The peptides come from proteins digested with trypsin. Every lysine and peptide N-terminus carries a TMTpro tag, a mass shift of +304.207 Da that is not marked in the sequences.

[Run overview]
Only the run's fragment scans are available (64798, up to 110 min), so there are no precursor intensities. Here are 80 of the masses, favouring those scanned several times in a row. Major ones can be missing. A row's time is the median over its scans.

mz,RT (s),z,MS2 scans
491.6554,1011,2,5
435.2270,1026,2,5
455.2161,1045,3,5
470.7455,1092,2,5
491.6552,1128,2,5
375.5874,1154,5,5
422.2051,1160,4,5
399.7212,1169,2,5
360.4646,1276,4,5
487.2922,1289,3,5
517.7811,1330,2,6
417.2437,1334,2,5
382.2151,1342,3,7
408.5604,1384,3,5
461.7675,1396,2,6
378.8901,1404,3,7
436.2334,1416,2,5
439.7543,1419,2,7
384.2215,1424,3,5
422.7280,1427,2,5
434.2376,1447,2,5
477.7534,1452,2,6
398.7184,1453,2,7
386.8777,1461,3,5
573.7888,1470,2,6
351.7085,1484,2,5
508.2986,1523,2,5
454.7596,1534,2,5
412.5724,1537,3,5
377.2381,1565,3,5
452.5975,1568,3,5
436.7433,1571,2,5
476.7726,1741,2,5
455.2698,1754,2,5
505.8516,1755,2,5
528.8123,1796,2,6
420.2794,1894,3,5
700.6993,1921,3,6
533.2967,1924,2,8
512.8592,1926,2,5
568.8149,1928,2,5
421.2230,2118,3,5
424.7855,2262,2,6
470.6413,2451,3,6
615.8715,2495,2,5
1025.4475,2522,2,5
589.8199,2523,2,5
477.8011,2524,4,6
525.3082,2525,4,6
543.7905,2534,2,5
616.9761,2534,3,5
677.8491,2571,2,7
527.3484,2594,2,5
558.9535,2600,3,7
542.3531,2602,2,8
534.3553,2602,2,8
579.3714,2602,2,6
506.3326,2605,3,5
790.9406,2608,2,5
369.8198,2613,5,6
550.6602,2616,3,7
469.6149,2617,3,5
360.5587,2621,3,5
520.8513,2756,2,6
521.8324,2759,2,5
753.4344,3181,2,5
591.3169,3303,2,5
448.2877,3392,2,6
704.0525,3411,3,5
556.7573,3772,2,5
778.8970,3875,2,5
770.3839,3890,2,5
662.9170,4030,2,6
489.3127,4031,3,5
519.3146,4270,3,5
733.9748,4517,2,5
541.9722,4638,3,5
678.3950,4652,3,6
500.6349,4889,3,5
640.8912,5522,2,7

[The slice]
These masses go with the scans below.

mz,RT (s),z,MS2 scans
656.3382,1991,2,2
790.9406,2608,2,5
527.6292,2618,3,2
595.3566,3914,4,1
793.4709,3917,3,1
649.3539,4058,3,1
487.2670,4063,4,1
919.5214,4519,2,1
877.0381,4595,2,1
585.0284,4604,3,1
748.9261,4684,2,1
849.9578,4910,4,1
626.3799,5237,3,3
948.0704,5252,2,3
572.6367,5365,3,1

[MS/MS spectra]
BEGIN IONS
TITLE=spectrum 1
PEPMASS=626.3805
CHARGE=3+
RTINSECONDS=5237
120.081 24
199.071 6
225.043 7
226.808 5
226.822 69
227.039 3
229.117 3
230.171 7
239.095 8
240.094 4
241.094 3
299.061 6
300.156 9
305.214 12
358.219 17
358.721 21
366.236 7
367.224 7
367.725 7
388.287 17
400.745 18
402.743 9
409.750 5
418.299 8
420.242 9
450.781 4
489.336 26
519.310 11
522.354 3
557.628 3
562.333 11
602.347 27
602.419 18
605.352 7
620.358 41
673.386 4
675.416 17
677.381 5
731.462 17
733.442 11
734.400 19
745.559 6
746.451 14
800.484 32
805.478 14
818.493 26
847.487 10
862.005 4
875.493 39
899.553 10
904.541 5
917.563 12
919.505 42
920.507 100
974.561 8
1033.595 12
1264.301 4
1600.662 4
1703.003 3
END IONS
Possible peptides:
#1 IALESVLLGD(-h2o)KE (confidence 0.65)
#2 IALESVLLGDKE(-h2o) (confidence 0.25)
These differ only in where the modification sits.
Fragment assignments (best match): 800.48 [b5-H2O]; 489.34 [b2]; 818.49 [b5]; 734.40 [y4]; 602.42 [b3]; 731.46 [b4]; 917.56 [b6]; 305.21 [cleaved tag]; 847.49 [y5]; 899.55 [b6-H2O]; 418.30 [b1]; 677.38 [y3]

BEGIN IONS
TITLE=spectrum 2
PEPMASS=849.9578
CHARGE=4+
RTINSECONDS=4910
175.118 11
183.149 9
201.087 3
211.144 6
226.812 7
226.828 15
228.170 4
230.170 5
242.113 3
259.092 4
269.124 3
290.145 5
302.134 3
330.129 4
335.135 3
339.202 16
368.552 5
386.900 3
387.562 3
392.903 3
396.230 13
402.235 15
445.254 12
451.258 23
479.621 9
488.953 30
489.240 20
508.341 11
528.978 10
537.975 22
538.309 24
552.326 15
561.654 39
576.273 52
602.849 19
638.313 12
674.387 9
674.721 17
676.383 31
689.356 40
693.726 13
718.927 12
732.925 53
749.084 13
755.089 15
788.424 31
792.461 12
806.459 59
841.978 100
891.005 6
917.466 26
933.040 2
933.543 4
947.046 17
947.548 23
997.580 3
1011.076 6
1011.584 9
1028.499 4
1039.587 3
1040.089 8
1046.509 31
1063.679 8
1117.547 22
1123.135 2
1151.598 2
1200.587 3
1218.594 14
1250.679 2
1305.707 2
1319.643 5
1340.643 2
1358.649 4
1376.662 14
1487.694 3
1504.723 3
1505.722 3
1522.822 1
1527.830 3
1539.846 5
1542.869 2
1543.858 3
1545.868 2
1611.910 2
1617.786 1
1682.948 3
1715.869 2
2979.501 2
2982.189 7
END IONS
Possible peptides:
#1 DKNHTFLFAPLQGTTAEEVLSAQDR (confidence 0.99)
Fragment assignments: 841.98 [b9++]; 806.46 [b8++]; 732.93 [b7++]; 576.27 [y5]; 689.36 [y6]; 561.65 [b9+++]; 676.38 [b6++]; 1046.51 [y9]; 788.42 [y7]; 488.95 [b7+++]; 917.47 [y8]; 538.31 [b8+++ M+1]; 451.26 [b6+++]; 947.55 [b11++ M+1]; 1117.55 [y10]; 537.98 [b8+++]; 489.24 [y4]; 602.85 [b5++]; 674.72 [b12+++ M+1]; 947.05 [b11++]; 339.20 [PLQ internal]; 552.33 [b4++]; 402.24 [b5+++]; 1376.66 [y13]; 1218.59 [y11]; 175.12 [y1]; 674.39 [b12+++]; 1011.58 [b12++ M+1]; 183.15 [PL-CO internal]; 1040.09 [b13++ M+1]; 1011.08 [b12++]; 211.14 [PL internal]; 1319.64 [y12]; 368.55 [b4+++]; 290.15 [y2]; 330.13 [AEE internal]; 1358.65 [y13-H2O]; 259.09 [EE internal]; 1028.50 [y9-H2O]; 1505.72 [y14 M+1]; 1682.95 [b9]; 1039.59 [b13++]; 201.09 [AE internal]; 1487.69 [y14-NH3]; 1504.72 [y14]; 1200.59 [y11-H2O]; 302.13 [TAE internal]; 1611.91 [b8]

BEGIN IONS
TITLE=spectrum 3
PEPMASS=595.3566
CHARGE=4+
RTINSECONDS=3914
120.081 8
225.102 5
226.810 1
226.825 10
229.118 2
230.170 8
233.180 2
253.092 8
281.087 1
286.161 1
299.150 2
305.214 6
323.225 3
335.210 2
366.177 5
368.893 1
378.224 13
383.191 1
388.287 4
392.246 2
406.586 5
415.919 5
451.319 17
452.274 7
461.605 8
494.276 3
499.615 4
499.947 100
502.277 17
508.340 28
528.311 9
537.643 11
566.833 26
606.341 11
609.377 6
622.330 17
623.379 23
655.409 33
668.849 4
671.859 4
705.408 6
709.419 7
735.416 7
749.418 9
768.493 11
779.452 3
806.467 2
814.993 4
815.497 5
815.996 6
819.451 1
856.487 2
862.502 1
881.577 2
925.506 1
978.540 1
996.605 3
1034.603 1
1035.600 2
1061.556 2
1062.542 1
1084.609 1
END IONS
Possible peptides:
#1 HEKEIHDILFGK (confidence 0.99)
Fragment assignments: 499.95 [b7+++]; 655.41 [y3]; 508.34 [y2]; 566.83 [b4++]; 623.38 [b5++]; 451.32 [y1]; 378.22 [b4+++]; 768.49 [y4]; 537.64 [b8+++]; 749.42 [b7++]; 461.61 [b6+++]; 253.09 [HD internal]; 120.08 [immonium F]; 305.21 [cleaved tag]; 415.92 [b5+++]; 366.18 [IHD internal]; 996.61 [y6]; 881.58 [y5]; 335.21 [b3+++]; 229.12 [DI internal]; 862.50 [b9++]; 286.16 [b2++]

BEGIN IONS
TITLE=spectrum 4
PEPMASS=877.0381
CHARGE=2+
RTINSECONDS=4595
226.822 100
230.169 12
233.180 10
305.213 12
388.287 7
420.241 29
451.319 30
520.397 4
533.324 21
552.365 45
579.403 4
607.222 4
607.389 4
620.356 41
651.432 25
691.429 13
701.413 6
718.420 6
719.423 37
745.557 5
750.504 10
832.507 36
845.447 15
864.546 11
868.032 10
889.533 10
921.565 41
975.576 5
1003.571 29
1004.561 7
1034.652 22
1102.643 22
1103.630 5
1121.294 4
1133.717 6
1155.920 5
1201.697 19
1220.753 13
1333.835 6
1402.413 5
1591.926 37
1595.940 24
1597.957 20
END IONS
Possible peptides:
#1 DLSVIGNVVTK (confidence 0.99)
Fragment assignments: 552.37 [y2]; 921.57 [y6]; 620.36 [b3]; 719.42 [b4]; 832.51 [b5]; 451.32 [y1]; 420.24 [b1]; 1003.57 [b7]; 651.43 [y3]; 1034.65 [y7]; 1102.64 [b8]; 533.32 [b2]; 1201.70 [b9]; 691.43 [a4]; 1220.75 [y9]; 305.21 [cleaved tag]; 864.55 [y5]; 868.03 [precursor-H2O++]; 889.53 [b6]; 750.50 [y4]; 701.41 [b4-H2O]; 1133.72 [y8]; 1333.84 [y10]; 975.58 [a7]

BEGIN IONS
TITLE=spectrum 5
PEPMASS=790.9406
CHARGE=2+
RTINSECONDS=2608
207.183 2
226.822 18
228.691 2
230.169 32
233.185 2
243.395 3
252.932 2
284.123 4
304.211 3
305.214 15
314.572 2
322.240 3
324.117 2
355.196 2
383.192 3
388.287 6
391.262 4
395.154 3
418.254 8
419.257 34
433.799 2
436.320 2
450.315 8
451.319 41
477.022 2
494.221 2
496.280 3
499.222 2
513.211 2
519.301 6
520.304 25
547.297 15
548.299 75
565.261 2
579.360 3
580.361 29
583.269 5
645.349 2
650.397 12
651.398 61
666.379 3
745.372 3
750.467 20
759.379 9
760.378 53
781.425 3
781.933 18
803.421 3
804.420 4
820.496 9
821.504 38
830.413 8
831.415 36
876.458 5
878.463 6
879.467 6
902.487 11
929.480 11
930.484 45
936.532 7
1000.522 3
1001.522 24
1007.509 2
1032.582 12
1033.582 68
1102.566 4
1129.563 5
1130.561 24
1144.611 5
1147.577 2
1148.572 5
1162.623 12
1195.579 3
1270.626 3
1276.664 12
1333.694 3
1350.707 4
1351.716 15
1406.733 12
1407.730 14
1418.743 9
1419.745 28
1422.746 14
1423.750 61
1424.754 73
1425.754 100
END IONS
Possible peptides:
#1 NEPDAVAEK (confidence 0.99)
Fragment assignments: 548.30 [b2]; 1033.58 [y7]; 651.40 [y3]; 760.38 [b4]; 930.48 [b6]; 451.32 [y1]; 821.50 [y5]; 831.42 [b5]; 419.26 [b1]; 580.36 [y2]; 520.30 [a2]; 1130.56 [b8]; 1001.52 [b7]; 750.47 [y4]; 781.93 [precursor-H2O++]; 305.21 [cleaved tag]; 1162.62 [y8]; 902.49 [a6]; 936.53 [y6]; 1144.61 [y8-H2O]; 583.27 [PDAVAE internal]; 284.12 [PDA internal]; 1102.57 [a8]; 391.26 [a1]; 803.42 [a5]; 383.19 [PDAV internal]; 645.35 [b3]

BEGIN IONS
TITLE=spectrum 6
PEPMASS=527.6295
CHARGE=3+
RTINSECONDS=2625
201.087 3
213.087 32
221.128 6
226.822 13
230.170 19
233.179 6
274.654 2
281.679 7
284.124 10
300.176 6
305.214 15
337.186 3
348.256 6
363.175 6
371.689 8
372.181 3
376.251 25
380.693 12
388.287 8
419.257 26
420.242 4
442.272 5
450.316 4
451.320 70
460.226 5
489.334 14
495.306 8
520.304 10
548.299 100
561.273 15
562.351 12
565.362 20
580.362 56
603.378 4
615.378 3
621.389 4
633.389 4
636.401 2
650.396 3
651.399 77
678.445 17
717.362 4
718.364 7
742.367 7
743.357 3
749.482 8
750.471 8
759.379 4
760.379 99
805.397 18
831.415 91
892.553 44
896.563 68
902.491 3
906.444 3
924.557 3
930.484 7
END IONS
The same neutral mass as scan 5, in a different charge state and at about the same time. The peaks in common include that scan's b2, b4, b5, b6, y1, y2, y3 and y4.
Possible peptides:
#1 NEPDAVAEK (confidence 0.99)
Fragment assignments: 548.30 [b2]; 760.38 [b4]; 831.42 [b5]; 651.40 [y3]; 451.32 [y1]; 580.36 [y2]; 213.09 [PD internal]; 419.26 [b1]; 305.21 [cleaved tag]; 562.35 [y2-H2O]; 520.30 [a2]; 284.12 [PDA internal]; 750.47 [y4]; 930.48 [b6]; 281.68 [y2-H2O++]; 742.37 [b4-H2O]; 633.39 [y3-H2O]; 743.36 [b4-NH3]; 902.49 [a6]; 201.09 [AE internal]

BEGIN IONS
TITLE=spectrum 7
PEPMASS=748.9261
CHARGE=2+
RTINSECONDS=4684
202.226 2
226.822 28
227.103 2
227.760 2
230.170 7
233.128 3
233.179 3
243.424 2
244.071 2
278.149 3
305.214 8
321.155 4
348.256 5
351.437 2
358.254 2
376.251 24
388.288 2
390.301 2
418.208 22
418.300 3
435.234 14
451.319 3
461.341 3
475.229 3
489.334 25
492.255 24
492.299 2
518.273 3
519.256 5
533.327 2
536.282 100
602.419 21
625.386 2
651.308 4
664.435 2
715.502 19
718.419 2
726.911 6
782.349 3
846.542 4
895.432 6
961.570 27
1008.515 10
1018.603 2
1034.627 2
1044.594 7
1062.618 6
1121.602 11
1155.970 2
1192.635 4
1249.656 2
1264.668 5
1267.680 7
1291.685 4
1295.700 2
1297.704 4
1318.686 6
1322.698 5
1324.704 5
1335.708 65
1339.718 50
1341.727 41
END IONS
Possible peptides:
#1 AIILMDTPYR (confidence 0.90)
#2 AIIIMDTPYR (confidence 0.05)
Mass alone cannot separate the I and L versions.
Fragment assignments (best match): 536.28 [y4]; 961.57 [b6]; 489.33 [b2]; 376.25 [b1]; 418.21 [y3-NH3]; 602.42 [b3]; 715.50 [b4]; 435.23 [y3]; 1121.60 [y9]; 1008.52 [y8]; 305.21 [cleaved tag]; 895.43 [y7]; 1062.62 [b7]; 348.26 [a1]; 519.26 [y4-NH3]; 846.54 [b5]; 321.16 [y2-NH3]; 651.31 [y5]; 518.27 [y4-H2O]; 461.34 [a2]; 782.35 [y6]; 1034.63 [a7]

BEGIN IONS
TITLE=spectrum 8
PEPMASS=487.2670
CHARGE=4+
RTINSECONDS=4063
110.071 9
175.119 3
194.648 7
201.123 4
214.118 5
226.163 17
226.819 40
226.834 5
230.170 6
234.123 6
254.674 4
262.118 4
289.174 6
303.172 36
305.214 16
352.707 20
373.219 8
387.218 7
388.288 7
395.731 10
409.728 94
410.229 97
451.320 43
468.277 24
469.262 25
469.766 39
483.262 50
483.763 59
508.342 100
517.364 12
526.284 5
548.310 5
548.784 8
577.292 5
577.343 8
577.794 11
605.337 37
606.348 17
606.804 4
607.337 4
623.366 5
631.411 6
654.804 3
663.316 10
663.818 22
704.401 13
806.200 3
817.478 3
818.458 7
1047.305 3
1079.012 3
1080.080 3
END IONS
Possible peptides:
#1 YHVNFMGGDLGK (confidence 0.99)
Fragment assignments: 508.34 [y2]; 410.23 [b4++ M+1]; 409.73 [b4++]; 483.76 [b5++ M+1]; 483.26 [b5++]; 451.32 [y1]; 605.34 [b2]; 303.17 [b2++]; 468.28 [b1]; 352.71 [b3++]; 226.16 [y1++]; 305.21 [cleaved tag]; 704.40 [b3]; 663.32 [b9++]; 110.07 [immonium H]; 577.34 [a2]; 548.78 [b6++]; 234.12 [NF-CO internal]; 577.29 [b7++]; 214.12 [VN internal]; 262.12 [NF internal]; 254.67 [y2++]; 654.80 [b9-NH3++]

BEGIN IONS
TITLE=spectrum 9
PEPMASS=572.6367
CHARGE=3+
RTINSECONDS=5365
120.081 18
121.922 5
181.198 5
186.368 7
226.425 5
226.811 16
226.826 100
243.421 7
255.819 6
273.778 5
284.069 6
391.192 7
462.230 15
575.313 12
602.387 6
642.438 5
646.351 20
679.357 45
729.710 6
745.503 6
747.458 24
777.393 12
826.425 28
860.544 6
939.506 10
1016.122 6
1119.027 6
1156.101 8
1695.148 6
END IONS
Possible peptides:
#1 SATDFLMALATDR (confidence 0.99)
Fragment assignments: 679.36 [b4]; 826.43 [b5]; 646.35 [y6]; 120.08 [immonium F]; 462.23 [y4]; 777.39 [y7]; 575.31 [y5]; 939.51 [b6]; 391.19 [y3]

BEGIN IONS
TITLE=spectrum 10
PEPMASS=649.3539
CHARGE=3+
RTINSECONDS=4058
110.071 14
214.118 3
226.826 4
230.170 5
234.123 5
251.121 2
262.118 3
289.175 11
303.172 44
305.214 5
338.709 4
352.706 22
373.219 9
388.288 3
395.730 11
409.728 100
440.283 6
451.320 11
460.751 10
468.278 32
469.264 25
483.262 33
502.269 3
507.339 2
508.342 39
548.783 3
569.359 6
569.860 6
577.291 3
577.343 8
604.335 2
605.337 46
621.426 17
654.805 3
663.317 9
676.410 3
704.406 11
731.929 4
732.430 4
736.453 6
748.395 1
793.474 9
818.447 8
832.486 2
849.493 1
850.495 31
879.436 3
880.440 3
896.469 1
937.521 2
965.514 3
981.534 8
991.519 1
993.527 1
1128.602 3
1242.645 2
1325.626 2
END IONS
Same neutral mass as scan 8, in a different charge state and at about the same time. The peaks in common include scan 8's b3++, b4++, b5++, b6++, b7++, b9++, y1 and y2.
Possible peptides:
#1 YHVNFMGGDLGK (confidence 0.99)
Fragment assignments: 409.73 [b4++]; 605.34 [b2]; 303.17 [b2++]; 508.34 [y2]; 483.26 [b5++]; 468.28 [b1]; 850.50 [y6]; 352.71 [b3++]; 621.43 [y3]; 110.07 [immonium H]; 451.32 [y1]; 704.41 [b3]; 663.32 [b9++]; 793.47 [y5]; 981.53 [y7]; 577.34 [a2]; 818.45 [b4]; 736.45 [y4]; 440.28 [a1]; 234.12 [NF-CO internal]; 305.21 [cleaved tag]; 676.41 [a3]; 262.12 [NF internal]; 1128.60 [y8]; 577.29 [b7++]; 965.51 [b5]; 214.12 [VN internal]; 548.78 [b6++]; 654.81 [b9-NH3++]; 1242.65 [y9]; 937.52 [a5]; 832.49 [y6-H2O]; 1325.63 [b9]

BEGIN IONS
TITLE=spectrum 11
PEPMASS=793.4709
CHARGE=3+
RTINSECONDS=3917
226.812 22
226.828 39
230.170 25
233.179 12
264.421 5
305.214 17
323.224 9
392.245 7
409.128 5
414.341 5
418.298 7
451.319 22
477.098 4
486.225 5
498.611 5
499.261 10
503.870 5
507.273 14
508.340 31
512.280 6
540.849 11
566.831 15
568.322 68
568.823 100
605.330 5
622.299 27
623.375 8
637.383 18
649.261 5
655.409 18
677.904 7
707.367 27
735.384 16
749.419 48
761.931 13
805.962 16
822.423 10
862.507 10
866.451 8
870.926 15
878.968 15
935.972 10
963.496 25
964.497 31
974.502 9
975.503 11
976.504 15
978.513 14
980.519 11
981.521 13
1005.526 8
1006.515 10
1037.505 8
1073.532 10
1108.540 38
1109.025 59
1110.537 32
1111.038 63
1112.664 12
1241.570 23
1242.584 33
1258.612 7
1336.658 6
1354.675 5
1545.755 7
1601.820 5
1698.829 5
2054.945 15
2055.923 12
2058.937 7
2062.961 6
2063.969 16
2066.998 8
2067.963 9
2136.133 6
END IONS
Same neutral mass as scan 3, at another charge and at about the same time. The peaks in common include that scan's b4++, b5++, b7++, b9++, y1, y2 and y3.
Possible peptides:
#1 HEKEIHDILFGK (confidence 0.90)
Fragment assignments: 749.42 [b7++]; 508.34 [y2]; 451.32 [y1]; 655.41 [y3]; 305.21 [cleaved tag]; 805.96 [b8++]; 566.83 [b4++]; 862.51 [b9++]; 623.38 [b5++]
Apparently also in the isolation window: SDDLLDYDIRNDEGK/3 at m/z 792.74, with 507.27 [b2]; 622.30 [b3]; 637.38 [y3]; 735.38 [b4]; 866.45 [y5]; 963.50 [b6]; 1354.68 [b9]

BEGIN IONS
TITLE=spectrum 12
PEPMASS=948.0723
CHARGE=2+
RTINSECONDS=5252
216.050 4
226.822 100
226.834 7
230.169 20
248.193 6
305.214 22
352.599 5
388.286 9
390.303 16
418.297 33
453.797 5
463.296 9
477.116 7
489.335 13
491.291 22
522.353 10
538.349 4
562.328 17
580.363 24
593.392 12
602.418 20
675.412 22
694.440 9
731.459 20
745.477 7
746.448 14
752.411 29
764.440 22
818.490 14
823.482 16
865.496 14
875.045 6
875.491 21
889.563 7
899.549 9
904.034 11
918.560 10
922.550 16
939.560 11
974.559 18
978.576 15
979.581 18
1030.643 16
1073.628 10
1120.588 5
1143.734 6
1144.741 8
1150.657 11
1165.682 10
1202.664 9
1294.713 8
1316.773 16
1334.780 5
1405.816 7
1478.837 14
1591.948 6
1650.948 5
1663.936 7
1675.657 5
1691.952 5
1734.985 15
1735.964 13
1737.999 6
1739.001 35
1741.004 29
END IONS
Possible peptides:
#1 IALESVLLGDKE (confidence 0.99)
Fragment assignments: 418.30 [b1]; 752.41 [y4]; 580.36 [y2]; 305.21 [cleaved tag]; 731.46 [b4]; 602.42 [b3]; 979.58 [y6 M+1]; 1030.64 [b7]; 390.30 [a1]; 978.58 [y6]; 818.49 [b5]; 865.50 [y5]; 489.34 [b2]; 939.56 [precursor-NH3++]; 899.55 [b6-H2O]; 1143.73 [b8]

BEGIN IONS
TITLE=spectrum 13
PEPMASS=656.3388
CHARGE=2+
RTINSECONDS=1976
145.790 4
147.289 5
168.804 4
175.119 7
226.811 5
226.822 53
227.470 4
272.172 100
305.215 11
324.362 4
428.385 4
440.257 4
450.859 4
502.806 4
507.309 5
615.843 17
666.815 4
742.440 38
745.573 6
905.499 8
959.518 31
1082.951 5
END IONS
Possible peptides: not identified

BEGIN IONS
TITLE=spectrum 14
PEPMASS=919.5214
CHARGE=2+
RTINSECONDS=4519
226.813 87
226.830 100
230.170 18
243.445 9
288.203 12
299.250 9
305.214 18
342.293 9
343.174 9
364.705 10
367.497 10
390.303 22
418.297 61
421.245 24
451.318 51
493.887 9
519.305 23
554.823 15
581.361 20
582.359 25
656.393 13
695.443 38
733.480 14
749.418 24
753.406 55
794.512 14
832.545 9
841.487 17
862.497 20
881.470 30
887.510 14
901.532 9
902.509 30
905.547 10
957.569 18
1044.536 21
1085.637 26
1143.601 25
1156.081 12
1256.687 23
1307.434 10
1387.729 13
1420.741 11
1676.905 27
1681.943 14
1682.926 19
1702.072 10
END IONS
Possible peptides:
#1 LYGN(deam)QYVIMK (confidence 0.99)
Fragment assignments: 418.30 [b1]; 753.41 [b4]; 451.32 [y1]; 695.44 [y3]; 881.47 [b5]; 1085.64 [y6]; 1143.60 [b7]; 582.36 [y2]; 1256.69 [b8]; 390.30 [a1]; 1044.54 [b6]; 581.36 [b2]; 305.21 [cleaved tag]; 957.57 [y5]; 794.51 [y4]; 1387.73 [b9]; 1420.74 [y9]

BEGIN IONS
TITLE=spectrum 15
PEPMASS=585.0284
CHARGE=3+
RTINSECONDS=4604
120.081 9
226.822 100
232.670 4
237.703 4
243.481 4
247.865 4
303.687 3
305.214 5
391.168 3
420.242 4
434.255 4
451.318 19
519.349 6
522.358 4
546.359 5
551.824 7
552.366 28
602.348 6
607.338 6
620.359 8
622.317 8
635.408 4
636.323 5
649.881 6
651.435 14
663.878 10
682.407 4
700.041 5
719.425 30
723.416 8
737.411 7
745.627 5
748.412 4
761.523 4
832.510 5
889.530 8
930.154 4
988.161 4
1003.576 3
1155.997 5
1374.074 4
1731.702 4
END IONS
Same neutral mass as scan 4, at another charge and at about the same time. Recurring here: that scan's b3, b4, b5, b6, b7, y1, y2 and y3.
Possible peptides:
#1 DLSVIGNVVTK (confidence 0.99)
Fragment assignments: 719.43 [b4]; 552.37 [y2]; 451.32 [y1]; 651.44 [y3]; 889.53 [b6]; 620.36 [b3]; 602.35 [b3-H2O]; 305.21 [cleaved tag]; 832.51 [b5]; 420.24 [b1]; 1003.58 [b7]

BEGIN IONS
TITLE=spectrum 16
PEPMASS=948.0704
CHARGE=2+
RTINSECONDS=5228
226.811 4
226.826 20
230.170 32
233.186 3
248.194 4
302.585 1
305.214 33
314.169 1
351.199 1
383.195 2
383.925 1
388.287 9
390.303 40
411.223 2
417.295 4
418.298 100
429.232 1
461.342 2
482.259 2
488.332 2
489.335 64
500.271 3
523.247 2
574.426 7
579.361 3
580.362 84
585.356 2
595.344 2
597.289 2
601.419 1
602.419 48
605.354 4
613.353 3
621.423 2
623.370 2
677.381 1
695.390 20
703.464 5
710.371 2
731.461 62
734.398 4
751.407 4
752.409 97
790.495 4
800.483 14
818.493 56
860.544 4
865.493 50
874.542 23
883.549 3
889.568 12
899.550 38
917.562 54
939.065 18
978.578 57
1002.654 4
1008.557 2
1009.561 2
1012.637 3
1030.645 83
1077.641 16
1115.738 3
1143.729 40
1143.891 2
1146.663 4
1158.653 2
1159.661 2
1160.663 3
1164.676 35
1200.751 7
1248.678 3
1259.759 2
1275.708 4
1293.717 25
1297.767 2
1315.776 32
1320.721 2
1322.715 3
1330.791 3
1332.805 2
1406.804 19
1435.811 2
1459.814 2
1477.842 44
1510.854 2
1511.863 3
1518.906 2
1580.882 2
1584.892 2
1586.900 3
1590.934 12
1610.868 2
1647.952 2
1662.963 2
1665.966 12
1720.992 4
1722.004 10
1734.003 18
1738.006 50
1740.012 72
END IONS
Same precursor as scan 12 and at about the same time. Shared peaks include scan 12's b4, b5, b7, b8, y2, y4, y5 and y6.
Possible peptides:
#1 IALESVLLGDKE (confidence 0.99)
Fragment assignments: 418.30 [b1]; 752.41 [y4]; 580.36 [y2]; 1030.65 [b7]; 489.34 [b2]; 731.46 [b4]; 978.58 [y6]; 818.49 [b5]; 917.56 [b6]; 865.49 [y5]; 602.42 [b3]; 1477.84 [y11]; 390.30 [a1]; 1143.73 [b8]; 899.55 [b6-H2O]; 1164.68 [y8]; 305.21 [cleaved tag]; 1315.78 [b10]; 1293.72 [y9]; 874.54 [b11++]; 695.39 [y3]; 1406.80 [y10]; 939.07 [precursor-H2O++]; 1077.64 [y7]; 800.48 [b5-H2O]; 889.57 [a6]; 1200.75 [b9]; 574.43 [a3]; 703.46 [a4]; 1275.71 [y9-H2O]; 1002.65 [a7]; 734.40 [y4-H2O]; 790.50 [a5]; 1146.66 [y8-H2O]; 605.35 [GDK internal]; 1115.74 [a8]; 1012.64 [b7-H2O]; 461.34 [a2]; 1297.77 [b10-H2O]; 429.23 [LESV internal]; 677.38 [y3-H2O]; 314.17 [ALE internal]

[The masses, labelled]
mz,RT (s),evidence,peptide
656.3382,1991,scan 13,not assigned
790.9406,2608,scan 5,NEPDAVAEK
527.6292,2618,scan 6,NEPDAVAEK
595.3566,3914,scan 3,HEKEIHDILFGK
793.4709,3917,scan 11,HEKEIHDILFGK
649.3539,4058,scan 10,YHVNFMGGDLGK
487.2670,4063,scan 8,YHVNFMGGDLGK
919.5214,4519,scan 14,LYGN(deam)QYVIMK
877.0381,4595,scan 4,DLSVIGNVVTK
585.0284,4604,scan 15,DLSVIGNVVTK
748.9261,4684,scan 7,AIILMDTPYR
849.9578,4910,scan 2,DKNHTFLFAPLQGTTAEEVLSAQDR
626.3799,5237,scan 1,IALESVLLGD(-h2o)KE (site uncertain)
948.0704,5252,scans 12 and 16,IALESVLLGDKE
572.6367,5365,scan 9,SATDFLMALATDR